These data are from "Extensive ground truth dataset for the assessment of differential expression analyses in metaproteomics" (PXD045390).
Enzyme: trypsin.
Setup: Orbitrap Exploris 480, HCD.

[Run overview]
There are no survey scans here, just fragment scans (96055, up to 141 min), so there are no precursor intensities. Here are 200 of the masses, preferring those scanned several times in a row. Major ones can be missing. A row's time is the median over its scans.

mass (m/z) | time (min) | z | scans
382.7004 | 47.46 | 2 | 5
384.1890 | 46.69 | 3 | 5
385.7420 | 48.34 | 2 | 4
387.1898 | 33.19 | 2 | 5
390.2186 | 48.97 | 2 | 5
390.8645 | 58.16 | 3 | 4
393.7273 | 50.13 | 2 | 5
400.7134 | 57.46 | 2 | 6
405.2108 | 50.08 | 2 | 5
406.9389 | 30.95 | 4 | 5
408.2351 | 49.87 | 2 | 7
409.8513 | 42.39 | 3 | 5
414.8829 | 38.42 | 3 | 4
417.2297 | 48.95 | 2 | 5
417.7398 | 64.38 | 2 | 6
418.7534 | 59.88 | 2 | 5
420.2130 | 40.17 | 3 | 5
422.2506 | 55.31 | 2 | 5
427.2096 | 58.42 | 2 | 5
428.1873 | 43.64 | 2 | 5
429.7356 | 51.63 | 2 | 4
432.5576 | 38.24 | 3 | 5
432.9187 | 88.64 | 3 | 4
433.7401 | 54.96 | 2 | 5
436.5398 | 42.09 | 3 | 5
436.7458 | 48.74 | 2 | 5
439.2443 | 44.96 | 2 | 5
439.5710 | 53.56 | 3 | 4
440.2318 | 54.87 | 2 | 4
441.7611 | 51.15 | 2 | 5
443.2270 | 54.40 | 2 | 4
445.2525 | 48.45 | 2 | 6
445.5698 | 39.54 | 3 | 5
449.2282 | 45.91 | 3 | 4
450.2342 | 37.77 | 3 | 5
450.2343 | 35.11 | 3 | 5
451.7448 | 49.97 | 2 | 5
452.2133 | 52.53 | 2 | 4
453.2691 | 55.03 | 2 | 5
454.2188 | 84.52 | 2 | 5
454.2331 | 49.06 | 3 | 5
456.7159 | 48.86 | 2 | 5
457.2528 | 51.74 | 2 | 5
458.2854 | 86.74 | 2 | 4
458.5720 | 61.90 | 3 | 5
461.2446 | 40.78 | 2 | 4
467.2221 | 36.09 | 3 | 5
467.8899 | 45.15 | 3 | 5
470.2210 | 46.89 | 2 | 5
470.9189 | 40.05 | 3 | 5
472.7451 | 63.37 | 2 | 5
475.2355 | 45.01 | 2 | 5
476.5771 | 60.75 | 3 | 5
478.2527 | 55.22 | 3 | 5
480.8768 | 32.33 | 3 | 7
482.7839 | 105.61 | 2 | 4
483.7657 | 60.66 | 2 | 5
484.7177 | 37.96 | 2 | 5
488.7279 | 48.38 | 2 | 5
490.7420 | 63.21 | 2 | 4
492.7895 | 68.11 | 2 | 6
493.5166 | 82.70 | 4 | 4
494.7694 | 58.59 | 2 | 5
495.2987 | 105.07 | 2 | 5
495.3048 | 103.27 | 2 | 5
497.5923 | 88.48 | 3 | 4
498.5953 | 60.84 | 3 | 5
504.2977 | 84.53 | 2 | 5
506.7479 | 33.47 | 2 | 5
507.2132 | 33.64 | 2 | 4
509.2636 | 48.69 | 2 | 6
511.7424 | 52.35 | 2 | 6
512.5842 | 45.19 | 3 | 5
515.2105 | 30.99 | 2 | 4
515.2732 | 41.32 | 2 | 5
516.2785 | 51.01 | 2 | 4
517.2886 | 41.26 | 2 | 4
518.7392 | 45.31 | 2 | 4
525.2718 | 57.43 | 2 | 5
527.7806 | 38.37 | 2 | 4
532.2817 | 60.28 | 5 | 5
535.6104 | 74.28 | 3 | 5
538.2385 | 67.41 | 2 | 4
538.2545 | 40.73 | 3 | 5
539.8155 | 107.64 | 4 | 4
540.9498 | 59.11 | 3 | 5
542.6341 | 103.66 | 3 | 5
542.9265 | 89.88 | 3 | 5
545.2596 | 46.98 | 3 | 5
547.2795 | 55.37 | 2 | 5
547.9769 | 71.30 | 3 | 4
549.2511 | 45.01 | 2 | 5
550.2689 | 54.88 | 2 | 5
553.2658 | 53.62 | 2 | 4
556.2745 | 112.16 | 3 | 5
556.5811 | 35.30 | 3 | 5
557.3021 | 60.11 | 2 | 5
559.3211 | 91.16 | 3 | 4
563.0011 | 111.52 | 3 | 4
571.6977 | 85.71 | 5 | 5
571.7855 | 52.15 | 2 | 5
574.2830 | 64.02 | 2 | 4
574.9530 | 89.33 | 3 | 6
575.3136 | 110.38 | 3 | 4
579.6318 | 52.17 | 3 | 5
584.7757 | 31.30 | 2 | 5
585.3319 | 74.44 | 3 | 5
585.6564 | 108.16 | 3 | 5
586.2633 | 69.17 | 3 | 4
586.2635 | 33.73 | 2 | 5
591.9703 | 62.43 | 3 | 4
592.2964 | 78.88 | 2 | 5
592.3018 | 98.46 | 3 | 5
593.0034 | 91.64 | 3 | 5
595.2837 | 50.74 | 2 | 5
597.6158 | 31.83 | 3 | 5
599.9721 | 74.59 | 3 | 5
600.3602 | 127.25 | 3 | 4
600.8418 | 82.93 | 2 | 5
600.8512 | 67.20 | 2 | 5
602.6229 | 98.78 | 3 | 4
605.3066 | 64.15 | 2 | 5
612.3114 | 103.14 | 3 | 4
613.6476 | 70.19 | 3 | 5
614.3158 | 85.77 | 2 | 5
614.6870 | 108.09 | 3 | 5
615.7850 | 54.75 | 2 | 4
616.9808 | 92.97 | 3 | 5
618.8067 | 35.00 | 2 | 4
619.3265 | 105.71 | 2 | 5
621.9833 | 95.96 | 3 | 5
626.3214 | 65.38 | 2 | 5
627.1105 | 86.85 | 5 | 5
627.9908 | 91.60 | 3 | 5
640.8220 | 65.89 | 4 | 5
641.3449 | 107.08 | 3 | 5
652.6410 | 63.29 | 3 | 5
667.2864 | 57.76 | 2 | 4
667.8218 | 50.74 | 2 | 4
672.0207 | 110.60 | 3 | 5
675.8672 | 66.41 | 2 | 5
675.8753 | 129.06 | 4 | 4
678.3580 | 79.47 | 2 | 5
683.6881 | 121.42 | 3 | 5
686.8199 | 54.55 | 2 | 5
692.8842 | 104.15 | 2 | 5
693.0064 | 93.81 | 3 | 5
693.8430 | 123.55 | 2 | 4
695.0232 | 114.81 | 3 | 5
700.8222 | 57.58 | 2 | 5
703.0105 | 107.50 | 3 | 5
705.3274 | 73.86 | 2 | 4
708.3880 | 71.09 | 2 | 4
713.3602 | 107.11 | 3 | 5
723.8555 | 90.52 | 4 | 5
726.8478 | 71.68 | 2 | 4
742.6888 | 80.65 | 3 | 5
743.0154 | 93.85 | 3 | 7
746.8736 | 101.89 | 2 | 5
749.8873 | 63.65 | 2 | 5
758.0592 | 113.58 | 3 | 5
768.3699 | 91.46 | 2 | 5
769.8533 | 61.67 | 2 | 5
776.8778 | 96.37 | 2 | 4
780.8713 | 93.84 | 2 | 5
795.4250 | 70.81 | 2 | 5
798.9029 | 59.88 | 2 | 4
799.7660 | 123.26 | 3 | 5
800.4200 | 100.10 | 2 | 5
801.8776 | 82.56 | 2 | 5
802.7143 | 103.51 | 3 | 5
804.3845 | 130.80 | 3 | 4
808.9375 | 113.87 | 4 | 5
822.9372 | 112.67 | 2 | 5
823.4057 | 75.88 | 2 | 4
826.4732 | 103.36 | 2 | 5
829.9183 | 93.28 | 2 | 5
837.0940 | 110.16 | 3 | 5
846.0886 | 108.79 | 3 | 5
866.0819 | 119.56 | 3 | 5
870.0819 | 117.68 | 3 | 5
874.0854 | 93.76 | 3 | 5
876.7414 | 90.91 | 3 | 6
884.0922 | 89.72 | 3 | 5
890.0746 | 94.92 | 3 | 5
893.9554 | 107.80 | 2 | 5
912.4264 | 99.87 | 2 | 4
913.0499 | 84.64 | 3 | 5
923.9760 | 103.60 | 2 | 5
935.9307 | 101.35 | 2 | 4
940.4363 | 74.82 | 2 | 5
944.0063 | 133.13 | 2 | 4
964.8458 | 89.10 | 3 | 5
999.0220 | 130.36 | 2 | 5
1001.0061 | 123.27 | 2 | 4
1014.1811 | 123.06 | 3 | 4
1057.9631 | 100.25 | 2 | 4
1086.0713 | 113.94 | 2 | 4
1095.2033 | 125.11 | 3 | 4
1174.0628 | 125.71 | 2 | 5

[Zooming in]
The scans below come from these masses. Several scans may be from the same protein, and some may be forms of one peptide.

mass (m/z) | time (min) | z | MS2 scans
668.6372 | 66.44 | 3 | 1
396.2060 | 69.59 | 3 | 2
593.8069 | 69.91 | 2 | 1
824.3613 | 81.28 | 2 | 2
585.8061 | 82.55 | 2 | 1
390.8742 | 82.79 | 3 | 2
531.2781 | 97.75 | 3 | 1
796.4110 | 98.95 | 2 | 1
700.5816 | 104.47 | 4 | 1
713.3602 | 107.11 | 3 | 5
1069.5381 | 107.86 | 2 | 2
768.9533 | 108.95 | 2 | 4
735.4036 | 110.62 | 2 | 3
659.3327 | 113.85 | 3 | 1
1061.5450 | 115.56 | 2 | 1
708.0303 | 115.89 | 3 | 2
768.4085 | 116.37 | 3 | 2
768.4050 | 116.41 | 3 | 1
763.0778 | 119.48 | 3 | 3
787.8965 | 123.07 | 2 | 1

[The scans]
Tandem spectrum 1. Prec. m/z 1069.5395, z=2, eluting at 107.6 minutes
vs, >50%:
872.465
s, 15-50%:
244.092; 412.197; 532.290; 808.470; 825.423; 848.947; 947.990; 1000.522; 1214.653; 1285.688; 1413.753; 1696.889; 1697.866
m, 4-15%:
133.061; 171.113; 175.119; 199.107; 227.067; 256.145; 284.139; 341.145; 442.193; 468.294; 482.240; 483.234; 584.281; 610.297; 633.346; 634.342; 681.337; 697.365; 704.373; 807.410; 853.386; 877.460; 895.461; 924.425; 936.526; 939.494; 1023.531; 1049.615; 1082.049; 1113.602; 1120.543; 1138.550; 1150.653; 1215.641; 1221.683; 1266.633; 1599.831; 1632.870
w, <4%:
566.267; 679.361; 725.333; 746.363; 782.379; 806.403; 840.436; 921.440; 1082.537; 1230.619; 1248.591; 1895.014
Leading candidate: DQPTPWQATLQPAATPIM(+15.99)R, probability 0.99
From: Cytochrome c oxidase subunit 2 (ctaC, Q1MKI7, Rhizobium johnstonii)
Interpreted peaks: 171.113 -> internal-PT-CO, 175.119 -> y1, 199.107 -> internal-PT, 227.067 -> b2-NH3, 244.092 -> b2, 256.145 -> internal-PW-CO, 284.139 -> internal-PW, 341.145 -> b3, 412.197 -> internal-PWQ, 442.193 -> b4, 468.294 -> y4-CH4SO, 482.240 -> internal-PTPW, 483.234 -> internal-PWQA, 532.290 -> y4, 584.281 -> internal-PWQAT, 610.297 -> internal-PTPWQ, 633.346 -> y5, 634.342 -> y12-H2O²⁺, 681.337 -> internal-PTPWQA, 697.365 -> internal-PWQATL, 704.373 -> y6, 725.333 -> b6, 808.470 -> y8-CH4SO, 840.436 -> y15-NH3²⁺, 848.947 -> y15²⁺, 853.386 -> b7, 872.465 -> y8, 924.425 -> b8, 936.526 -> y9-CH4SO, 939.494 -> y17-NH3²⁺, 947.990 -> y17²⁺, 1000.522 -> y9, 1049.615 -> y10-CH4SO, 1113.602 -> y10, 1120.543 -> b10-H2O, 1138.550 -> b10, 1150.653 -> y11-CH4SO, 1214.653 -> y11, 1248.591 -> b11-H2O, 1285.688 -> y12, 1413.753 -> y13, 1599.831 -> y14, 1696.889 -> y15

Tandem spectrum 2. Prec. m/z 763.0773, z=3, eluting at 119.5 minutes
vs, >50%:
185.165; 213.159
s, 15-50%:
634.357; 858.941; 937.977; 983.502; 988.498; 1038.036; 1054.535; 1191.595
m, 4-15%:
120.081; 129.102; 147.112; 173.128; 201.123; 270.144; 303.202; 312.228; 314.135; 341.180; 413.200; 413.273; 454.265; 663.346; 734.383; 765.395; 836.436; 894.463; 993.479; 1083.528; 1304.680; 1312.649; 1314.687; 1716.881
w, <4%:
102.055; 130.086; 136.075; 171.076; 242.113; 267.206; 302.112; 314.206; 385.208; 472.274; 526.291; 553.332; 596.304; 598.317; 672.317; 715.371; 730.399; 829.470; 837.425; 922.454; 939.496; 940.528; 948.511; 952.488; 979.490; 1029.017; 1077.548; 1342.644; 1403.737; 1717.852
Leading candidate: VLVTSAPTDVIHAFAMPSFGVK, probability 0.65 / VLVTASPTDVIHAFAMPSFGVK, probability 0.35
From: Cytochrome c oxidase subunit 2 (ctaC, Q1MKI7, Rhizobium johnstonii), if the peptide is right
Interpreted peaks, assuming the first: 120.081 -> immonium F, 129.102 -> y1-H2O, 130.086 -> y1-NH3, 147.112 -> y1, 173.128 -> internal-VT-CO, 185.165 -> a2, 201.123 -> internal-VT, 213.159 -> b2, 270.144 -> internal-APT, 303.202 -> y3, 312.228 -> b3, 314.135 -> internal-PTD, 314.206 -> internal-LVT, 413.200 -> internal-PTDV, 413.273 -> b4, 553.332 -> b6-H2O, 596.304 -> y11²⁺, 634.357 -> y6, 663.346 -> internal-PTDVIH, 765.395 -> y7, 836.436 -> y8, 858.941 -> y16²⁺, 894.463 -> y17²⁺, 937.977 -> y18²⁺, 979.490 -> y19-H2O²⁺, 983.502 -> y9, 988.498 -> y19²⁺, 1029.017 -> y20-H2O²⁺, 1038.036 -> y20²⁺, 1054.535 -> y10, 1191.595 -> y11, 1304.680 -> y12, 1403.737 -> y13, 1716.881 -> y16

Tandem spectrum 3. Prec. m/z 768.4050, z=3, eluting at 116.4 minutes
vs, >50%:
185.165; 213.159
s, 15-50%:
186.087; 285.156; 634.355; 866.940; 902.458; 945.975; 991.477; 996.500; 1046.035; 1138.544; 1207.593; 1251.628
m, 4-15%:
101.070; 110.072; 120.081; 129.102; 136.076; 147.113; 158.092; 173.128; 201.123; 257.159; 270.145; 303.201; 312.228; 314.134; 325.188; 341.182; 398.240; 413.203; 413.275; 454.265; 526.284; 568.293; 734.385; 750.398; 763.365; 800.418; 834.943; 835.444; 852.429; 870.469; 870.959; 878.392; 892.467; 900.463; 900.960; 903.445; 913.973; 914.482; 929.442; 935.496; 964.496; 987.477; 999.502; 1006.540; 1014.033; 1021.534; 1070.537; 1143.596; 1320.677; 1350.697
Leading candidate: VLVTSAPTDVIHAFAM(+15.99)PSFGVK, probability 0.80 / VLVTASPTDVIHAFAM(+15.99)PSFGVK, probability 0.15
From: Cytochrome c oxidase subunit 2 (ctaC, Q1MKI7, Rhizobium johnstonii), if the peptide is right
Interpreted peaks, assuming the first: 110.072 -> immonium H, 120.081 -> immonium F, 129.102 -> y1-H2O, 147.113 -> y1, 173.128 -> internal-VT-CO, 185.165 -> a2, 201.123 -> internal-VT, 213.159 -> b2, 270.145 -> internal-APT, 303.201 -> y3, 312.228 -> b3, 314.134 -> internal-PTD, 413.203 -> internal-PTDV, 413.275 -> b4, 526.284 -> internal-PTDVI, 634.355 -> y6, 834.943 -> y16-CH4SO²⁺, 835.444 -> y16-CH4SO²⁺ isotope, 852.429 -> y8, 866.940 -> y16²⁺, 902.458 -> y17²⁺, 913.973 -> y18-CH4SO²⁺, 914.482 -> y18-CH4SO²⁺ isotope, 935.496 -> y9-CH4SO, 945.975 -> y18²⁺, 964.496 -> y19-CH4SO²⁺, 996.500 -> y19²⁺, 999.502 -> y9, 1006.540 -> y10-CH4SO, 1014.033 -> y20-CH4SO²⁺, 1046.035 -> y20²⁺, 1070.537 -> y10, 1143.596 -> y11-CH4SO, 1207.593 -> y11, 1320.677 -> y12

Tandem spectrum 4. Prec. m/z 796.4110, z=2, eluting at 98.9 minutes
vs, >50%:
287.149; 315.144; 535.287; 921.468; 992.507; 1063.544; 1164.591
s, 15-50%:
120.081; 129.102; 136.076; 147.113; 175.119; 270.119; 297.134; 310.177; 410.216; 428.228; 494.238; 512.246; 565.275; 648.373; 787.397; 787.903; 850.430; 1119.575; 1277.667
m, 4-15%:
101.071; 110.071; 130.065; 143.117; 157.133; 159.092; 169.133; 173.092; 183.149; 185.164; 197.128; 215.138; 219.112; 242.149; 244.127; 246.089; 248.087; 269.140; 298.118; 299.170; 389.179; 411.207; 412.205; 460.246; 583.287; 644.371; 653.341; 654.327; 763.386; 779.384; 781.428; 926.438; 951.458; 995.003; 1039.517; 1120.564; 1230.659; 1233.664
Leading candidate: QWLTAAASDLPGAYK, probability 0.99
From: Cytochrome c oxidase subunit 2 (ctaC, Q1MKI7, Rhizobium johnstonii)
Interpreted peaks: 101.071 -> a1, 129.102 -> y1-H2O, 136.076 -> immonium Y, 147.113 -> y1, 159.092 -> immonium W, 173.092 -> internal-TA, 197.128 -> internal-LT-H2O, 215.138 -> internal-LT, 244.127 -> internal-TAA, 287.149 -> a2, 297.134 -> b2-H2O, 298.118 -> b2-NH3, 310.177 -> y2, 315.144 -> b2, 389.179 -> internal-PGAY, 410.216 -> b3-H2O, 411.207 -> b3-NH3, 428.228 -> b3, 512.246 -> b4-NH3, 535.287 -> y5, 583.287 -> b5-NH3, 648.373 -> y6, 653.341 -> b6-H2O, 654.327 -> b6-NH3, 787.397 -> precursor-H2O²⁺, 787.903 -> precursor-NH3²⁺, 850.430 -> y8, 921.468 -> y9, 926.438 -> b9-H2O, 992.507 -> y10, 1039.517 -> b10-H2O, 1063.544 -> y11, 1164.591 -> y12, 1277.667 -> y13

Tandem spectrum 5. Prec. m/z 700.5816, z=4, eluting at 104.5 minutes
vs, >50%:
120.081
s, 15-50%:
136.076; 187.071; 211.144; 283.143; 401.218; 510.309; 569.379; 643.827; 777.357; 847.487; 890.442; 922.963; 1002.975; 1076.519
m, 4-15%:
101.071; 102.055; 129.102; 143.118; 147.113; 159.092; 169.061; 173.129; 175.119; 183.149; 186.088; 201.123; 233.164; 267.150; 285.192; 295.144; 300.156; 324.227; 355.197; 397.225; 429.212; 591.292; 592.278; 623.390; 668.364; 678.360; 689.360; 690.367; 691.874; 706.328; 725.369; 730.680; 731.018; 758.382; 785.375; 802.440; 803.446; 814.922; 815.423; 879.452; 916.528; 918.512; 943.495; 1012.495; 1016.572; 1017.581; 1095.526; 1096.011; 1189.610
Leading candidate: EGLFYGQC(+57.02)SELC(+57.02)GKDHAFMPIAIR, probability 0.99
From: Cytochrome c oxidase subunit 2 (ctaC, Q1MKI7, Rhizobium johnstonii)
Interpreted peaks: 101.071 -> immonium Q, 102.055 -> a1, 120.081 -> immonium F, 136.076 -> immonium Y, 169.061 -> b2-H2O, 175.119 -> y1, 186.088 -> internal-GQ, 187.071 -> b2, 285.192 -> y5²⁺, 300.156 -> b3, 429.212 -> b4-H2O, 569.379 -> y5, 592.278 -> b5-H2O, 678.360 -> y12²⁺, 730.680 -> y19³⁺, 731.018 -> y19³⁺ isotope, 758.382 -> y13²⁺, 777.357 -> b7-H2O, 814.922 -> y14²⁺, 815.423 -> y14²⁺ isotope, 847.487 -> y7, 879.452 -> y15²⁺, 922.963 -> y16²⁺, 1002.975 -> y17²⁺, 1095.526 -> y19²⁺
Likely co-fragmented peptide: IPLWLADTPM(+15.99)AR (2+), giving 211.144 -> b2, 324.227 -> b3, 510.309 -> b4, 591.292 -> y5, 623.390 -> b5, 890.442 -> y8, 1076.519 -> y9, 1189.610 -> y10

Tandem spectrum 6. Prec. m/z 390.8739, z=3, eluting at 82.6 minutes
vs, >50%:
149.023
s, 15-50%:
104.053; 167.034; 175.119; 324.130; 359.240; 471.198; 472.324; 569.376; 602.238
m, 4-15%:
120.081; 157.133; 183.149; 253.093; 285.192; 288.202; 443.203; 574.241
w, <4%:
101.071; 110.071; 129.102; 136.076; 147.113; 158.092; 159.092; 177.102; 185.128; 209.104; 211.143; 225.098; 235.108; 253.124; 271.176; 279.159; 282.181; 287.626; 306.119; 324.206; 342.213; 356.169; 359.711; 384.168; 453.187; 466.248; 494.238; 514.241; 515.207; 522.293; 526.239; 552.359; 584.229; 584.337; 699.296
Compared with scan 5, the neutral mass is about 1628.70 Da lighter. Shared peaks include scan 5's y1, y5 and y5²⁺.
Leading candidate: DHAFMPIAIR, probability 0.99
From: Cytochrome c oxidase subunit 2 (ctaC, Q1MKI7, Rhizobium johnstonii)
Interpreted peaks: 104.053 -> immonium M, 110.071 -> immonium H, 120.081 -> immonium F, 157.133 -> internal-IA-CO, 158.092 -> y1-NH3, 175.119 -> y1, 183.149 -> internal-PI-CO, 185.128 -> internal-IA, 209.104 -> internal-HA, 211.143 -> internal-PI, 225.098 -> a2, 253.093 -> b2, 271.176 -> y2-NH3, 282.181 -> internal-PIA, 285.192 -> y5²⁺, 288.202 -> y2, 306.119 -> b3-H2O, 324.130 -> b3, 342.213 -> y3-NH3, 356.169 -> internal-HAF, 359.240 -> y3, 443.203 -> a4, 453.187 -> b4-H2O, 471.198 -> b4, 472.324 -> y4, 569.376 -> y5, 574.241 -> a5, 584.229 -> b5-H2O, 602.238 -> b5, 699.296 -> b6

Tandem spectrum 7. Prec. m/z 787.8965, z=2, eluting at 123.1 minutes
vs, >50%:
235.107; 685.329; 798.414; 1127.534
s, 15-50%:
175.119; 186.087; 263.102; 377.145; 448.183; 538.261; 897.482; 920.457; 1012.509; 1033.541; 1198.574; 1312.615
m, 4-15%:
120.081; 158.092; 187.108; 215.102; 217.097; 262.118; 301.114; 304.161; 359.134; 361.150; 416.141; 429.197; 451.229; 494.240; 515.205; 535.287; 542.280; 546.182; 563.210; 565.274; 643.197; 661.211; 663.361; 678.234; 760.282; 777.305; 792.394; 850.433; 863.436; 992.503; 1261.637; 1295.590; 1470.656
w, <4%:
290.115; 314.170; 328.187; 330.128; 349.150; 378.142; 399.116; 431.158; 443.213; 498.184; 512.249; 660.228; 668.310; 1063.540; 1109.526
Against scan 4, this peptide measures about 17.03 Da lighter. Shared peaks include that scan's y5, y8, y10 and y11.
Leading candidate: (-17.03)-QWLTAAASDLPGAYK, probability 0.90
From: Cytochrome c oxidase subunit 2 (ctaC, Q1MKI7, Rhizobium johnstonii)
Interpreted peaks: 494.240 -> b4-H2O, 512.249 -> b4, 535.287 -> y5, 565.274 -> b5-H2O, 850.433 -> y8, 992.503 -> y10, 1063.540 -> y11
Likely co-fragmented peptide: DFNADDVIFSFER (2+), giving 175.119 -> y1, 263.102 -> b2, 304.161 -> y2, 377.145 -> b3, 448.183 -> b4, 451.229 -> y3, 538.261 -> y4, 563.210 -> b5, 678.234 -> b6, 685.329 -> y5, 777.305 -> b7, 798.414 -> y6, 897.482 -> y7, 1012.509 -> y8, 1127.534 -> y9, 1198.574 -> y10, 1312.615 -> y11

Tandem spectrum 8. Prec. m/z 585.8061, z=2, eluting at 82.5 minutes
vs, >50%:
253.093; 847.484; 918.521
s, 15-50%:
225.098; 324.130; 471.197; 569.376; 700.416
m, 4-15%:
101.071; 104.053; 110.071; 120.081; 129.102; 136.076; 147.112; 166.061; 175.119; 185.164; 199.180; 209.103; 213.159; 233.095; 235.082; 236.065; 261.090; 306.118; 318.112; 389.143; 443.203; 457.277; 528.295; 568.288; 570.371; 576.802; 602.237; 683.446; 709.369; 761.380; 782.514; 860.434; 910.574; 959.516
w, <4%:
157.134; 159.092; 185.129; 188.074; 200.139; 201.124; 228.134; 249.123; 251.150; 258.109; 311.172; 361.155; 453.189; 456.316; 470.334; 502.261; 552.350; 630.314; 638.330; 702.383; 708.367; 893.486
Same neutral mass as scan 6, in a different charge state and at about the same time. Shared peaks include scan 6's b2, b3, b4, b5, y1 and y5.
Leading candidate: DHAFMPIAIR, probability 0.99
From: Cytochrome c oxidase subunit 2 (ctaC, Q1MKI7, Rhizobium johnstonii)
Interpreted peaks: 104.053 -> immonium M, 110.071 -> immonium H, 120.081 -> immonium F, 157.134 -> internal-IA-CO, 175.119 -> y1, 185.129 -> internal-IA, 209.103 -> internal-HA, 225.098 -> a2, 235.082 -> b2-H2O, 253.093 -> b2, 306.118 -> b3-H2O, 324.130 -> b3, 443.203 -> a4, 453.189 -> b4-H2O, 471.197 -> b4, 528.295 -> y9²⁺, 552.350 -> y5-NH3, 569.376 -> y5, 576.802 -> precursor-H2O²⁺, 602.237 -> b5, 700.416 -> y6, 847.484 -> y7, 918.521 -> y8
Likely co-fragmented peptide: MEGAVILPNVK (2+), giving 147.112 -> y1, 261.090 -> b2, 318.112 -> b3, 457.277 -> y4, 683.446 -> y6, 782.514 -> y7, 910.574 -> y9

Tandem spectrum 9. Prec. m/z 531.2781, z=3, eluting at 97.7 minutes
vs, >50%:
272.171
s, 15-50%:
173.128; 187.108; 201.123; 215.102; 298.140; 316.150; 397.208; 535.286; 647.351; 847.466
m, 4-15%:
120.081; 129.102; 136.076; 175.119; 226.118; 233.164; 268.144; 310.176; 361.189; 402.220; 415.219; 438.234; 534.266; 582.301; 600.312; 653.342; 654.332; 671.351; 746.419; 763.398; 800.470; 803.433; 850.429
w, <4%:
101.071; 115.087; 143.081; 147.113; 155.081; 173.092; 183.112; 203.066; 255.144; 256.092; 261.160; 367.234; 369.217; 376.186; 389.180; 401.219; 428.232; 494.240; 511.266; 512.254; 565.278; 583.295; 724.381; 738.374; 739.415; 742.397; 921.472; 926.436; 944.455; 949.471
The same neutral mass as scan 4, in a different charge state. Shared peaks include scan 4's b3, y1, y2, y5, y8 and y9.
Leading candidate: QWLTAAASDLPGAYK, probability 0.99
From: Cytochrome c oxidase subunit 2 (ctaC, Q1MKI7, Rhizobium johnstonii)
Interpreted peaks: 101.071 -> a1, 129.102 -> y1-H2O, 136.076 -> immonium Y, 147.113 -> y1, 226.118 -> internal-PGA, 268.144 -> y5²⁺, 310.176 -> y2, 389.180 -> internal-PGAY, 401.219 -> internal-WLT, 428.232 -> b3, 438.234 -> y4, 511.266 -> b4-H2O, 512.254 -> b4-NH3, 535.286 -> y5, 582.301 -> b5-H2O, 583.295 -> b5-NH3, 600.312 -> b5, 653.342 -> b6-H2O, 654.332 -> b6-NH3, 671.351 -> b6, 724.381 -> b7-H2O, 742.397 -> b7, 763.398 -> y7, 850.429 -> y8, 921.472 -> y9, 926.436 -> b9-H2O, 944.455 -> b9
Likely co-fragmented peptide: DVTVIFDPR (2+), giving 175.119 -> y1, 215.102 -> b2, 272.171 -> y2, 316.150 -> b3, 415.219 -> b4, 534.266 -> y4, 647.351 -> y5, 746.419 -> y6, 847.466 -> y7

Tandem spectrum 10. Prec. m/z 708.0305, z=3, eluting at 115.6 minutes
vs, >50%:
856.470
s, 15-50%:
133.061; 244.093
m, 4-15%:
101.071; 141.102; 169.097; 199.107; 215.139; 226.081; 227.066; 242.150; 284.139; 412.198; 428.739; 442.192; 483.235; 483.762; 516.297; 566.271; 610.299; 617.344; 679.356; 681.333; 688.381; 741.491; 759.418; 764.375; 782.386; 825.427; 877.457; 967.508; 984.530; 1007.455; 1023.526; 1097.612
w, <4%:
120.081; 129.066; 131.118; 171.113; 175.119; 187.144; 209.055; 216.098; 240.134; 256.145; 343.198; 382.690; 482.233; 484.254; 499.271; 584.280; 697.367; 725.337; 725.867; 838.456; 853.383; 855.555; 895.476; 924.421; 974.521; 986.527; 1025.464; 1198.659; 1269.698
Against scan 1, this peptide measures about 15.99 Da lighter. The peaks in common include that scan's b2, b4, b7, b8 and y1. Moved by the same mass: scan 1's y4 to 516.297, y5 to 617.344, y6 to 688.381, y8 to 856.470, y9 to 984.530.
Leading candidate: DQPTPWQATLQPAATPIMR, probability 0.99
From: Cytochrome c oxidase subunit 2 (ctaC, Q1MKI7, Rhizobium johnstonii)
Interpreted peaks: 101.071 -> immonium Q, 141.102 -> internal-PA-CO, 169.097 -> internal-PA, 171.113 -> internal-PT-CO, 175.119 -> y1, 187.144 -> internal-TL-CO, 199.107 -> internal-PT, 215.139 -> internal-TL, 216.098 -> a2, 226.081 -> b2-H2O, 227.066 -> b2-NH3, 240.134 -> internal-PAA, 242.150 -> internal-LQ, 244.093 -> b2, 256.145 -> internal-PW-CO, 284.139 -> internal-PW, 343.198 -> internal-TLQ, 412.198 -> internal-PWQ, 428.739 -> y8²⁺, 442.192 -> b4, 483.235 -> internal-PWQA, 483.762 -> y9-H2O²⁺, 484.254 -> y9-NH3²⁺, 499.271 -> y4-NH3, 516.297 -> y4, 584.280 -> internal-PWQAT, 610.299 -> internal-PTPWQ, 617.344 -> y5, 681.333 -> internal-PTPWQA, 688.381 -> y6, 697.367 -> internal-PWQATL, 759.418 -> y7, 838.456 -> y8-H2O, 853.383 -> b7, 856.470 -> y8, 924.421 -> b8, 967.508 -> y9-NH3, 984.530 -> y9, 1007.455 -> b9-H2O, 1025.464 -> b9, 1097.612 -> y10, 1198.659 -> y11, 1269.698 -> y12

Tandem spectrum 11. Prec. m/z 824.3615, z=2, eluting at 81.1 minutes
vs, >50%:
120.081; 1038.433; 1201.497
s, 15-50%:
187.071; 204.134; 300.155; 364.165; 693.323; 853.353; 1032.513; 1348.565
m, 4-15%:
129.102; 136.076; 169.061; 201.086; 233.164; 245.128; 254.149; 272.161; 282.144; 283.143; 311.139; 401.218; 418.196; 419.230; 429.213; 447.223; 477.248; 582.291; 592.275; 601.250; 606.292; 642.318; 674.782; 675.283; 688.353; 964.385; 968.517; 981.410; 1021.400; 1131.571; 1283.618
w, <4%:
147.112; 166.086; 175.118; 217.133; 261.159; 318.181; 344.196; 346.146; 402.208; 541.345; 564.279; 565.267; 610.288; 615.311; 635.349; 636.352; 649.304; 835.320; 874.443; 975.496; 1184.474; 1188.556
Leading candidate: EGLFYGQC(+57.02)SELC(+57.02)GK, probability 0.99
From: Cytochrome c oxidase subunit 2 (ctaC, Q1MKI7, Rhizobium johnstonii)
Interpreted peaks: 120.081 -> immonium F, 129.102 -> y1-H2O, 136.076 -> immonium Y, 147.112 -> y1, 169.061 -> b2-H2O, 187.071 -> b2, 204.134 -> y2, 233.164 -> internal-LF-CO, 261.159 -> internal-LF, 272.161 -> a3, 282.144 -> b3-H2O, 283.143 -> internal-FY-CO, 300.155 -> b3, 311.139 -> internal-FY, 318.181 -> internal-GLF, 364.165 -> y3, 419.230 -> a4, 429.213 -> b4-H2O, 447.223 -> b4, 477.248 -> y4, 582.291 -> a5, 592.275 -> b5-H2O, 601.250 -> y10²⁺, 606.292 -> y5, 610.288 -> b5, 674.782 -> y11²⁺, 675.283 -> y11²⁺ isotope, 693.323 -> y6, 853.353 -> y7, 964.385 -> y8-NH3, 981.410 -> y8, 1021.400 -> y9-NH3, 1038.433 -> y9, 1184.474 -> y10-NH3, 1201.497 -> y10, 1348.565 -> y11
Likely co-fragmented peptide: AEAPFVGTGM(+15.99)EPVVAR (2+), giving 175.118 -> y1, 201.086 -> b2, 541.345 -> y5, 615.311 -> b6, 874.443 -> y8, 975.496 -> y9, 1032.513 -> y10

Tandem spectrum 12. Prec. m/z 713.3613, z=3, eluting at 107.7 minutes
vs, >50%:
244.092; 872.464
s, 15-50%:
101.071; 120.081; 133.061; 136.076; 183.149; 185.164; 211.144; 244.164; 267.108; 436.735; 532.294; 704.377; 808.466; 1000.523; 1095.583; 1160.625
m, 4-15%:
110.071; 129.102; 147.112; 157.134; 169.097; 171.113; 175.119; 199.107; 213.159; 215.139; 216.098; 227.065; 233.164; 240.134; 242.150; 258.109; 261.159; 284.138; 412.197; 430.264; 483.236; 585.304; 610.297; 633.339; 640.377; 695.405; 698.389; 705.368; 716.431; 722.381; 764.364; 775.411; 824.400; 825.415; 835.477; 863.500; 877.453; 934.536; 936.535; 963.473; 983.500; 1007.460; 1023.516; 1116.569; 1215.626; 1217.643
The same neutral mass as scan 1, at another charge and at about the same time. Recurring here: that scan's b2, y1, y4, y5, y6, y8 and y9.
Leading candidate: DQPTPWQATLQPAATPIM(+15.99)R, probability 0.90
From: Cytochrome c oxidase subunit 2 (ctaC, Q1MKI7, Rhizobium johnstonii)
Interpreted peaks: 101.071 -> immonium Q, 175.119 -> y1, 216.098 -> a2, 227.065 -> b2-NH3, 240.134 -> internal-PAA, 244.092 -> b2, 412.197 -> internal-PWQ, 436.735 -> y8²⁺, 483.236 -> internal-PWQA, 532.294 -> y4, 610.297 -> internal-PTPWQ, 633.339 -> y5, 640.377 -> y6-CH4SO, 704.377 -> y6, 775.411 -> y7, 808.466 -> y8-CH4SO, 872.464 -> y8, 983.500 -> y9-NH3, 1000.523 -> y9, 1007.460 -> b9-H2O

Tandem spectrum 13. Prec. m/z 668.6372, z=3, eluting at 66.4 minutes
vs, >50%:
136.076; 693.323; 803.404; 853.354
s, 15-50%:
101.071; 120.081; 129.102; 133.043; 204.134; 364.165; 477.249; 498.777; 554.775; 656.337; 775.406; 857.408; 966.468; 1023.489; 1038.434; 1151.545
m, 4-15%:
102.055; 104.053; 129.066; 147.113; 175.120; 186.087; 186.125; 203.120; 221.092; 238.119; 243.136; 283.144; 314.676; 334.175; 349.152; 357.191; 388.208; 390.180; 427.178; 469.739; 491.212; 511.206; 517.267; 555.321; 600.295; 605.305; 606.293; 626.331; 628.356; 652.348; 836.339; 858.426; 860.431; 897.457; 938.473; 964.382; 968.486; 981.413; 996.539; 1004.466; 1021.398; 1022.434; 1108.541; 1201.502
Against scan 11, this peptide measures about 356.18 Da heavier. Recurring here: that scan's y3, y4, y5, y6, y7, y8, y9 and y10. Shifted by that mass: that scan's b3 to 656.337 (b6 here), b4 to 803.404 (b7 here), b5 to 966.468 (b8 here).
Leading candidate: AEREGLFYGQC(+57.02)SELC(+57.02)GK, probability 0.99
From: Cytochrome c oxidase subunit 2 (ctaC, Q1MKI7, Rhizobium johnstonii)
Interpreted peaks: 101.071 -> immonium Q, 102.055 -> immonium E, 120.081 -> immonium F, 129.102 -> y1-H2O, 133.043 -> immonium C(cam), 136.076 -> immonium Y, 147.113 -> y1, 186.087 -> internal-GQ, 186.125 -> y2-H2O, 204.134 -> y2, 221.092 -> internal-YG, 243.136 -> internal-EL, 349.152 -> internal-YGQ, 357.191 -> b3, 364.165 -> y3, 427.178 -> y7²⁺, 477.249 -> y4, 491.212 -> y8²⁺, 511.206 -> y9-NH3²⁺, 606.293 -> y5, 656.337 -> b6, 693.323 -> y6, 775.406 -> a7, 803.404 -> b7, 853.354 -> y7, 938.473 -> a8, 964.382 -> y8-NH3, 966.468 -> b8, 981.413 -> y8, 1021.398 -> y9-NH3, 1023.489 -> b9, 1038.434 -> y9, 1151.545 -> b10, 1201.502 -> y10

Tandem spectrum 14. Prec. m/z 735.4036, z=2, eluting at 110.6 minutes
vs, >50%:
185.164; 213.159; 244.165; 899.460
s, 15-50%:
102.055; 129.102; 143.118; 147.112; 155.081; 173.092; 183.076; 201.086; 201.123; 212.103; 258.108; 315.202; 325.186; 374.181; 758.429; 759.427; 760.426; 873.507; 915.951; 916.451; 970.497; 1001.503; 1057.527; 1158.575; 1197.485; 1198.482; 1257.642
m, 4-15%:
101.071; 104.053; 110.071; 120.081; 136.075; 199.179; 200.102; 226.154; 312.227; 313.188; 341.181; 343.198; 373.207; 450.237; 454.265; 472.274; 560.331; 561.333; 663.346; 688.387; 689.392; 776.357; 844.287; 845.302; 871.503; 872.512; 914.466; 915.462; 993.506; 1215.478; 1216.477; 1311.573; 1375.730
Leading candidate: VLVTSAPTDVIHAF, probability 0.90
From: Cytochrome c oxidase subunit 2 (ctaC, Q1MKI7, Rhizobium johnstonii)
Interpreted peaks: 110.071 -> immonium H, 120.081 -> immonium F, 185.164 -> a2, 213.159 -> b2, 312.227 -> b3, 374.181 -> y3, 450.237 -> y8²⁺, 663.346 -> internal-PTDVIH, 899.460 -> y8, 970.497 -> y9, 1057.527 -> y10, 1158.575 -> y11, 1257.642 -> y12

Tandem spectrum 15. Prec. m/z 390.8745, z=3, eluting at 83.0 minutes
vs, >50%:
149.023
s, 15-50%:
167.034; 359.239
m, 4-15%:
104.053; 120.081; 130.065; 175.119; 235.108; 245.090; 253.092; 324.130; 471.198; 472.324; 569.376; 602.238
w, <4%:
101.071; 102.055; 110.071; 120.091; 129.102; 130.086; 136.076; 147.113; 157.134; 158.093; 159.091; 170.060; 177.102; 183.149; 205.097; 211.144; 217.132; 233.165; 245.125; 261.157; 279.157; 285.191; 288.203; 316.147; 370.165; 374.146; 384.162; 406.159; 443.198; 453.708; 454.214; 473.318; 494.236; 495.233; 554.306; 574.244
Same precursor as scan 6 and at about the same time. Recurring here: that scan's b4, b5, y1, y2, y3, y4, y5 and y5²⁺.
Leading candidate: DHAFMPIAIR, probability 0.99
From: Cytochrome c oxidase subunit 2 (ctaC, Q1MKI7, Rhizobium johnstonii)
Interpreted peaks: 104.053 -> immonium M, 110.071 -> immonium H, 120.081 -> immonium F, 158.093 -> y1-NH3, 175.119 -> y1, 253.092 -> b2, 285.191 -> y5²⁺, 288.203 -> y2, 324.130 -> b3, 359.239 -> y3, 471.198 -> b4, 472.324 -> y4, 569.376 -> y5, 574.244 -> a5, 602.238 -> b5

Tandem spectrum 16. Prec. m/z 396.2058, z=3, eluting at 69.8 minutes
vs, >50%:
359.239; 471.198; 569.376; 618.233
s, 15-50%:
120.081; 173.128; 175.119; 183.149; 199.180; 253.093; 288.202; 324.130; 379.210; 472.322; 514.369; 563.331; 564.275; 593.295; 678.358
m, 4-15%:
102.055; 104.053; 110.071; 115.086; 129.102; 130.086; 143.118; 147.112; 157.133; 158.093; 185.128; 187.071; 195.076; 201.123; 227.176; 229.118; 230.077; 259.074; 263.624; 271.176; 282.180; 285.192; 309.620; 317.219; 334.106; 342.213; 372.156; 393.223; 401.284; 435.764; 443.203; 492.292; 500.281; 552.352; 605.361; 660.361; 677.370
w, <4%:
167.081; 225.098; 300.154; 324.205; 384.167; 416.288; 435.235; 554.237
Against scan 15, this peptide measures about 15.99 Da heavier. The peaks in common include scan 15's b3, b4, y1, y2, y3, y4, y5 and y5²⁺. Shifted by that mass: that scan's b5 to 618.233.
Leading candidate: DHAFM(+15.99)PIAIR, probability 0.99
From: Cytochrome c oxidase subunit 2 (ctaC, Q1MKI7, Rhizobium johnstonii)
Interpreted peaks: 104.053 -> immonium M, 110.071 -> immonium H, 120.081 -> immonium F, 157.133 -> internal-IA-CO, 158.093 -> y1-NH3, 175.119 -> y1, 185.128 -> internal-IA, 225.098 -> a2, 253.093 -> b2, 271.176 -> y2-NH3, 282.180 -> internal-PIA, 285.192 -> y5²⁺, 288.202 -> y2, 309.620 -> b5²⁺, 324.130 -> b3, 342.213 -> y3-NH3, 359.239 -> y3, 443.203 -> a4, 471.198 -> b4, 472.322 -> y4, 552.352 -> y5-NH3, 554.237 -> b5-CH4SO, 569.376 -> y5, 618.233 -> b5

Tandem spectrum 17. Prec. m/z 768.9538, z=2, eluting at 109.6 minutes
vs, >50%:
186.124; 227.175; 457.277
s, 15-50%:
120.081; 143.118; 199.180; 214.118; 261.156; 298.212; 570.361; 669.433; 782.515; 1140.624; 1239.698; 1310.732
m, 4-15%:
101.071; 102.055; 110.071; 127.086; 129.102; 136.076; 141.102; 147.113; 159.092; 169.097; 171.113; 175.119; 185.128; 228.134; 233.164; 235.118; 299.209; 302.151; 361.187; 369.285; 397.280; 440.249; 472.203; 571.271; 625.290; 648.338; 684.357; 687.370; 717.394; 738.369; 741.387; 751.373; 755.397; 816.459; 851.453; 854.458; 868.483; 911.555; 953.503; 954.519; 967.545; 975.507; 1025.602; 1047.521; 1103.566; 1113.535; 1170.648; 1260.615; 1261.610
Leading candidate: LLAVDNELVLPVNK, probability 0.99
From: Cytochrome c oxidase subunit 2 (ctaC, Q1MKI7, Rhizobium johnstonii)
Interpreted peaks: 102.055 -> immonium E, 129.102 -> y1-H2O, 143.118 -> internal-AV-CO, 147.113 -> y1, 171.113 -> internal-AV, 185.128 -> internal-LA, 199.180 -> a2, 227.175 -> b2, 261.156 -> y2, 298.212 -> b3, 369.285 -> a4, 397.280 -> b4, 440.249 -> y4-NH3, 457.277 -> y4, 472.203 -> internal-DNEL, 570.361 -> y5, 669.433 -> y6, 738.369 -> b7-NH3, 755.397 -> b7, 782.515 -> y7, 851.453 -> b8-NH3, 868.483 -> b8, 911.555 -> y8, 967.545 -> b9, 1025.602 -> y9, 1140.624 -> y10, 1239.698 -> y11, 1310.732 -> y12
Likely co-fragmented peptide: NVFITPHDAAVSEENALFC(+57.02)HVETQIAR (4+), giving 175.119 -> y1, 214.118 -> b2, 361.187 -> b3, 717.394 -> y6, 816.459 -> y7, 1260.615 -> y10

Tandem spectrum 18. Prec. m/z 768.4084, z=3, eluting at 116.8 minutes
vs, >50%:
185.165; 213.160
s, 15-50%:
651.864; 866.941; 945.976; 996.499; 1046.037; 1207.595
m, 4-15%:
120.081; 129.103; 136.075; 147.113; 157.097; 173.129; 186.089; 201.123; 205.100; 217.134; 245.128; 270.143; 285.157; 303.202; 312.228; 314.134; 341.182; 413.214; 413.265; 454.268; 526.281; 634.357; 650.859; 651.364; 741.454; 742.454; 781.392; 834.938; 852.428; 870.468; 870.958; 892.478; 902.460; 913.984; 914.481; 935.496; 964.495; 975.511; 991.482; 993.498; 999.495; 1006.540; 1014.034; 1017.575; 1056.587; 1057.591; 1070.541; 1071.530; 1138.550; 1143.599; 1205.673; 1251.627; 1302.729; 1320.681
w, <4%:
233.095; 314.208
Relative to scan 14, the neutral mass is about 833.41 Da heavier. The peaks in common include that scan's b2 and b3. Shifted by that mass, divided by the ion's charge: that scan's y3 to 1207.595 (y11 here), y8²⁺ to 866.941 (y16²⁺ here).
Leading candidate: VLVTSAPTDVIHAFAM(+15.99)PSFGVK, probability 0.85 / VLVTASPTDVIHAFAM(+15.99)PSFGVK, probability 0.10
From: Cytochrome c oxidase subunit 2 (ctaC, Q1MKI7, Rhizobium johnstonii)
Interpreted peaks, assuming the first: 120.081 -> immonium F, 129.103 -> y1-H2O, 147.113 -> y1, 157.097 -> internal-GV, 173.129 -> internal-VT-CO, 185.165 -> a2, 201.123 -> internal-VT, 213.160 -> b2, 270.143 -> internal-APT, 303.202 -> y3, 312.228 -> b3, 314.134 -> internal-PTD, 314.208 -> internal-LVT, 634.357 -> y6, 781.392 -> y7, 834.938 -> y16-CH4SO²⁺, 852.428 -> y8, 866.941 -> y16²⁺, 902.460 -> y17²⁺, 935.496 -> y9-CH4SO, 945.976 -> y18²⁺, 964.495 -> y19-CH4SO²⁺, 996.499 -> y19²⁺, 999.495 -> y9, 1006.540 -> y10-CH4SO, 1014.034 -> y20-CH4SO²⁺, 1046.037 -> y20²⁺, 1070.541 -> y10, 1143.599 -> y11-CH4SO, 1207.595 -> y11, 1320.681 -> y12

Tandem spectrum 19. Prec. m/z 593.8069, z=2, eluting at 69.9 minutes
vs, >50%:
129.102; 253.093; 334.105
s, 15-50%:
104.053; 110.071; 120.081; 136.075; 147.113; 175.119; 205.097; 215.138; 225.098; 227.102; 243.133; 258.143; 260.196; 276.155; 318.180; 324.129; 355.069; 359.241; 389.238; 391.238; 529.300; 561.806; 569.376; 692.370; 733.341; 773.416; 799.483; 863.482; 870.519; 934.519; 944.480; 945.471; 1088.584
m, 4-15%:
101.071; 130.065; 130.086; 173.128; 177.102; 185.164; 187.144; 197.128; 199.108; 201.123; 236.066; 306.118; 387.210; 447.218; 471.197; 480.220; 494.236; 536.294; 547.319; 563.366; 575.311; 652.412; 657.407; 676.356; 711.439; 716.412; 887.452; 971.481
The same neutral mass as scan 16, at another charge and at about the same time. Shared peaks include that scan's b2, b3, b4, y1, y3 and y5.
Leading candidate: DHAFM(+15.99)PIAIR, probability 0.99
From: Cytochrome c oxidase subunit 2 (ctaC, Q1MKI7, Rhizobium johnstonii)
Interpreted peaks: 104.053 -> immonium M, 110.071 -> immonium H, 120.081 -> immonium F, 175.119 -> y1, 225.098 -> a2, 253.093 -> b2, 306.118 -> b3-H2O, 324.129 -> b3, 359.241 -> y3, 471.197 -> b4, 536.294 -> y9²⁺, 561.806 -> precursor-CH4SO²⁺, 569.376 -> y5, 652.412 -> y6-CH4SO, 716.412 -> y6, 799.483 -> y7-CH4SO, 863.482 -> y7, 870.519 -> y8-CH4SO, 934.519 -> y8
Likely co-fragmented peptide: HADVAVVVTNPEVSSVR (3+), giving 494.236 -> b5, 547.319 -> y5, 692.370 -> b7, 773.416 -> y7, 887.452 -> y8

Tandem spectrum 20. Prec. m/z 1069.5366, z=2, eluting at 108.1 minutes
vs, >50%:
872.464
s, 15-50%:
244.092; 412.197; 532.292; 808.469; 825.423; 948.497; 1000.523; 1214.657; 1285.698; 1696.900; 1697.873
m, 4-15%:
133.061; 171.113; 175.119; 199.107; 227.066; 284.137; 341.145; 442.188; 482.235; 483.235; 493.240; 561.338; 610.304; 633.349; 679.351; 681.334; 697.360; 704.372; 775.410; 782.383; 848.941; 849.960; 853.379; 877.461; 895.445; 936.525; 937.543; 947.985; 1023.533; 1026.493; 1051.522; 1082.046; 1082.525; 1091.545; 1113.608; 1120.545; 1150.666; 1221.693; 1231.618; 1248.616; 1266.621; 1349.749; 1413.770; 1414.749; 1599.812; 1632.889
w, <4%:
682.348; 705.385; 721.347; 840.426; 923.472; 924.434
The same neutral mass as scan 12, at another charge and at about the same time. Shared peaks include that scan's b2, y1, y4, y5, y6, y7, y8 and y9.
Leading candidate: DQPTPWQATLQPAATPIM(+15.99)R, probability 0.99
From: Cytochrome c oxidase subunit 2 (ctaC, Q1MKI7, Rhizobium johnstonii)
Interpreted peaks: 171.113 -> internal-PT-CO, 175.119 -> y1, 199.107 -> internal-PT, 227.066 -> b2-NH3, 244.092 -> b2, 284.137 -> internal-PW, 341.145 -> b3, 412.197 -> internal-PWQ, 442.188 -> b4, 483.235 -> internal-PWQA, 532.292 -> y4, 633.349 -> y5, 681.334 -> internal-PTPWQA, 704.372 -> y6, 775.410 -> y7, 808.469 -> y8-CH4SO, 840.426 -> y15-NH3²⁺, 848.941 -> y15²⁺, 853.379 -> b7, 872.464 -> y8, 924.434 -> b8, 936.525 -> y9-CH4SO, 947.985 -> y17²⁺, 1000.523 -> y9, 1113.608 -> y10, 1120.545 -> b10-H2O, 1214.657 -> y11, 1221.693 -> y12-CH4SO, 1248.616 -> b11-H2O, 1266.621 -> b11, 1285.698 -> y12, 1349.749 -> y13-CH4SO, 1413.770 -> y13, 1599.812 -> y14, 1632.889 -> y15-CH4SO, 1696.900 -> y15

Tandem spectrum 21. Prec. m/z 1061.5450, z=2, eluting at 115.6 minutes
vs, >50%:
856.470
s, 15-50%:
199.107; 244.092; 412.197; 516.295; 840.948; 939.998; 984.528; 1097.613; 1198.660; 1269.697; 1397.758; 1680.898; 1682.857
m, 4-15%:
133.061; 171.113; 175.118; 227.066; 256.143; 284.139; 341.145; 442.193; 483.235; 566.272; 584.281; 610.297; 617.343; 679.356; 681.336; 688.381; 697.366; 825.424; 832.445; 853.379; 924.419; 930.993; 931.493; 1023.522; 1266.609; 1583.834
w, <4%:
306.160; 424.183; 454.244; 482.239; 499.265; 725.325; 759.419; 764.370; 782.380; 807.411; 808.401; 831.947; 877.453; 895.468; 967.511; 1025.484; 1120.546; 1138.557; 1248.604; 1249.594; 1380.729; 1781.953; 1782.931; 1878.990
The same neutral mass as scan 10, at another charge and at about the same time. The peaks in common include that scan's y5, y6, y7, y8, y9, y10, y11 and y12.
Leading candidate: DQPTPWQATLQPAATPIMR, probability 0.99
From: Cytochrome c oxidase subunit 2 (ctaC, Q1MKI7, Rhizobium johnstonii)
Interpreted peaks: 171.113 -> internal-PT-CO, 175.118 -> y1, 199.107 -> internal-PT, 227.066 -> b2-NH3, 244.092 -> b2, 256.143 -> internal-PW-CO, 284.139 -> internal-PW, 306.160 -> y2, 341.145 -> b3, 412.197 -> internal-PWQ, 424.183 -> b4-H2O, 442.193 -> b4, 482.239 -> internal-PTPW, 483.235 -> internal-PWQA, 499.265 -> y4-NH3, 516.295 -> y4, 584.281 -> internal-PWQAT, 610.297 -> internal-PTPWQ, 617.343 -> y5, 681.336 -> internal-PTPWQA, 688.381 -> y6, 697.366 -> internal-PWQATL, 725.325 -> b6, 759.419 -> y7, 831.947 -> y15-H2O²⁺, 832.445 -> y15-H2O²⁺ isotope, 840.948 -> y15²⁺, 853.379 -> b7, 856.470 -> y8, 924.419 -> b8, 930.993 -> y17-H2O²⁺, 931.493 -> y17-NH3²⁺, 939.998 -> y17²⁺, 984.528 -> y9, 1097.613 -> y10, 1120.546 -> b10-H2O, 1138.557 -> b10, 1198.660 -> y11, 1248.604 -> b11-H2O, 1249.594 -> b11-NH3, 1266.609 -> b11, 1269.697 -> y12, 1380.729 -> y13-NH3, 1397.758 -> y13, 1583.834 -> y14, 1680.898 -> y15, 1878.990 -> y17

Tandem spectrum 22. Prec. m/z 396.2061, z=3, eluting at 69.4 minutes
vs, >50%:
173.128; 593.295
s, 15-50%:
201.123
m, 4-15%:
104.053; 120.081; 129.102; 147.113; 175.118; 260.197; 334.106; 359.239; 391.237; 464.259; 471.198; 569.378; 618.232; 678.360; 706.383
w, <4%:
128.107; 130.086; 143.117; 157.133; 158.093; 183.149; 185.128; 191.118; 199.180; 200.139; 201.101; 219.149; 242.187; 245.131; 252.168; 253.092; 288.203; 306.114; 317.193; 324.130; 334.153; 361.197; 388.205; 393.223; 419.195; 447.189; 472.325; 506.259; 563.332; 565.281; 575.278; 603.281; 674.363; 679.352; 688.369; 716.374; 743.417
The same precursor as scan 16 and at about the same time. Shared peaks include scan 16's b3, b4, b5, y1, y2, y3, y4 and y5.
Leading candidate: DHAFM(+15.99)PIAIR, probability 0.99
From: Cytochrome c oxidase subunit 2 (ctaC, Q1MKI7, Rhizobium johnstonii)
Interpreted peaks: 104.053 -> immonium M, 120.081 -> immonium F, 158.093 -> y1-NH3, 175.118 -> y1, 253.092 -> b2, 288.203 -> y2, 324.130 -> b3, 359.239 -> y3, 471.198 -> b4, 472.325 -> y4, 569.378 -> y5, 618.232 -> b5

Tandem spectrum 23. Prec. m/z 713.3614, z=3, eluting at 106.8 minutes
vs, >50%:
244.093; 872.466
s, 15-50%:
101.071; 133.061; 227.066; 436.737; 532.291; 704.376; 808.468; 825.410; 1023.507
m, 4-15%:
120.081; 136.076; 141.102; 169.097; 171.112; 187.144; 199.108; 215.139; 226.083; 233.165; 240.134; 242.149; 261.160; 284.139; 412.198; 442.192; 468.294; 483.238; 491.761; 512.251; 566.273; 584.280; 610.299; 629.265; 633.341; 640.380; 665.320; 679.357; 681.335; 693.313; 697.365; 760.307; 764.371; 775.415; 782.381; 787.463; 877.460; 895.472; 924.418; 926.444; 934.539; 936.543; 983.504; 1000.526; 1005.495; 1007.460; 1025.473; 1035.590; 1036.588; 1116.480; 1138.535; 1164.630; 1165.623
Same precursor as scan 12. The peaks in common include scan 12's b2, y4, y5, y6, y7, y8, y8²⁺ and y9.
Leading candidate: DQPTPWQATLQPAATPIM(+15.99)R, probability 0.99
From: Cytochrome c oxidase subunit 2 (ctaC, Q1MKI7, Rhizobium johnstonii)
Interpreted peaks: 101.071 -> immonium Q, 141.102 -> internal-PA-CO, 169.097 -> internal-PA, 171.112 -> internal-PT-CO, 187.144 -> internal-TL-CO, 199.108 -> internal-PT, 215.139 -> internal-TL, 226.083 -> b2-H2O, 227.066 -> b2-NH3, 240.134 -> internal-PAA, 242.149 -> internal-LQ, 244.093 -> b2, 284.139 -> internal-PW, 412.198 -> internal-PWQ, 436.737 -> y8²⁺, 442.192 -> b4, 468.294 -> y4-CH4SO, 483.238 -> internal-PWQA, 491.761 -> y9-H2O²⁺, 532.291 -> y4, 584.280 -> internal-PWQAT, 610.299 -> internal-PTPWQ, 633.341 -> y5, 640.380 -> y6-CH4SO, 681.335 -> internal-PTPWQA, 697.365 -> internal-PWQATL, 704.376 -> y6, 775.415 -> y7, 808.468 -> y8-CH4SO, 872.466 -> y8, 924.418 -> b8, 983.504 -> y9-NH3, 1000.526 -> y9, 1007.460 -> b9-H2O, 1025.473 -> b9

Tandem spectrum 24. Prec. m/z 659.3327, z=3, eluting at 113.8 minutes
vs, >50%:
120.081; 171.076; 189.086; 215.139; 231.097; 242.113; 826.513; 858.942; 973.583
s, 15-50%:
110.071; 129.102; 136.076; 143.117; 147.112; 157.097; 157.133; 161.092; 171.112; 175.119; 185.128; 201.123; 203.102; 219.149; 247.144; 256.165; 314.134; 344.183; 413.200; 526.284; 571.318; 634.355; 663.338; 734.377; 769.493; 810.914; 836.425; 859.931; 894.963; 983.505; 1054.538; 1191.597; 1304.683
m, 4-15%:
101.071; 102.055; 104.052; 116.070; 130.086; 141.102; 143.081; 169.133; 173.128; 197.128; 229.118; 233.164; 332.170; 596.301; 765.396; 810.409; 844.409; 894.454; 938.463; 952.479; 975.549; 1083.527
Leading candidate: TSAPTDVIHAFAMPSFGVK, probability 0.99
From: Cytochrome c oxidase subunit 2 (ctaC, Q1MKI7, Rhizobium johnstonii)
Interpreted peaks: 104.052 -> immonium M, 110.071 -> immonium H, 120.081 -> immonium F, 129.102 -> y1-H2O, 130.086 -> y1-NH3, 147.112 -> y1, 161.092 -> a2, 171.076 -> b2-H2O, 189.086 -> b2, 242.113 -> b3-H2O, 314.134 -> internal-PTD, 413.200 -> internal-PTDV, 526.284 -> internal-PTDVI, 596.301 -> y11²⁺, 634.355 -> y6, 765.396 -> y7, 810.409 -> y15²⁺, 810.914 -> y15²⁺ isotope, 836.425 -> y8, 858.942 -> y16²⁺, 894.454 -> y17²⁺, 894.963 -> y17²⁺ isotope, 983.505 -> y9, 1054.538 -> y10, 1191.597 -> y11, 1304.683 -> y12

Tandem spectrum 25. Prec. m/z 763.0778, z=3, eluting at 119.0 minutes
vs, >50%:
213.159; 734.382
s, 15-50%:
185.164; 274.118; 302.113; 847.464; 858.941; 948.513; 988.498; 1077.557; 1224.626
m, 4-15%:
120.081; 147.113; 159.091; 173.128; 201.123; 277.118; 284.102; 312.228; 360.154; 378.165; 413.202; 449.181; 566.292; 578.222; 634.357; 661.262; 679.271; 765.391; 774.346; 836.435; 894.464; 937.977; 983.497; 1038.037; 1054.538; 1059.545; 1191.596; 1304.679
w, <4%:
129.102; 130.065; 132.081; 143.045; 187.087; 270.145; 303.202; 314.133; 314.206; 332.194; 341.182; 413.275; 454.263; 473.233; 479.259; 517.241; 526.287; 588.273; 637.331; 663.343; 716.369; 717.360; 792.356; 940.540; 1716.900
Compared with scan 18, the neutral mass is about 15.99 Da lighter. Recurring here: scan 18's b2, b3, y1, y3 and y6. Shifted by that mass: scan 18's y7 to 765.391, y8 to 836.435, y9 to 983.497, y10 to 1054.538, y11 to 1191.596.
Leading candidate: VLVTSAPTDVIHAFAMPSFGVK, probability 0.50 / VLVTASPTDVIHAFAMPSFGVK, probability 0.45
From: Cytochrome c oxidase subunit 2 (ctaC, Q1MKI7, Rhizobium johnstonii), if the peptide is right
Interpreted peaks, assuming the first: 120.081 -> immonium F, 129.102 -> y1-H2O, 147.113 -> y1, 185.164 -> a2, 213.159 -> b2, 270.145 -> internal-APT, 303.202 -> y3, 312.228 -> b3, 314.133 -> internal-PTD, 314.206 -> internal-LVT, 413.202 -> internal-PTDV, 413.275 -> b4, 526.287 -> internal-PTDVI, 634.357 -> y6, 663.343 -> internal-PTDVIH, 765.391 -> y7, 836.435 -> y8, 858.941 -> y16²⁺, 894.464 -> y17²⁺, 937.977 -> y18²⁺, 983.497 -> y9, 988.498 -> y19²⁺, 1038.037 -> y20²⁺, 1054.538 -> y10, 1191.596 -> y11, 1304.679 -> y12

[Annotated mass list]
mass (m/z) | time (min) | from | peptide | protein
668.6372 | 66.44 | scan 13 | AEREGLFYGQC(+57.02)SELC(+57.02)GK | ctaC
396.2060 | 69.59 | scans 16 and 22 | DHAFM(+15.99)PIAIR | ctaC
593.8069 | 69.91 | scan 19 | DHAFM(+15.99)PIAIR | ctaC
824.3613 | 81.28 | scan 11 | EGLFYGQC(+57.02)SELC(+57.02)GK | ctaC
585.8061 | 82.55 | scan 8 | DHAFMPIAIR | ctaC
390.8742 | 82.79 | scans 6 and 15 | DHAFMPIAIR | ctaC
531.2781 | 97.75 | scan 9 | QWLTAAASDLPGAYK | ctaC
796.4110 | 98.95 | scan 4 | QWLTAAASDLPGAYK | ctaC
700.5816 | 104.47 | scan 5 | EGLFYGQC(+57.02)SELC(+57.02)GKDHAFMPIAIR | ctaC
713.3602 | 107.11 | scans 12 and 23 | DQPTPWQATLQPAATPIM(+15.99)R | ctaC
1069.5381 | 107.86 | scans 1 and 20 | DQPTPWQATLQPAATPIM(+15.99)R | ctaC
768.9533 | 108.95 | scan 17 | LLAVDNELVLPVNK | ctaC
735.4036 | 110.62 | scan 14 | VLVTSAPTDVIHAF | ctaC
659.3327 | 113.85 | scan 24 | TSAPTDVIHAFAMPSFGVK | ctaC
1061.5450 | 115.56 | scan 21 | DQPTPWQATLQPAATPIMR | ctaC
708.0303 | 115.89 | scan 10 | DQPTPWQATLQPAATPIMR | ctaC
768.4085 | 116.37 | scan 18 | VLVTSAPTDVIHAFAM(+15.99)PSFGVK | ctaC
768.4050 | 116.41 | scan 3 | VLVTSAPTDVIHAFAM(+15.99)PSFGVK (uncertain) | ctaC, if the peptide is right
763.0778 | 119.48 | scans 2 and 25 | VLVTSAPTDVIHAFAMPSFGVK (uncertain) | ctaC, if the peptide is right
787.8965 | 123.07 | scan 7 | (-17.03)-QWLTAAASDLPGAYK | ctaC

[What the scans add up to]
- Scans 1, 4, 5, 6, 7, 8, 9, 10, 11, 12, 13, 14, 15, 16, 17, 18, 19, 20, 21, 22, 23 and 24: 10 peptides of Cytochrome c oxidase subunit 2 (ctaC, Q1MKI7, Rhizobium johnstonii). These scans cover residues 24-42, 174-187, 191-212, 227-253 and 262-276 of its 295 residues. Scans 2, 3 and 25 may belong here too.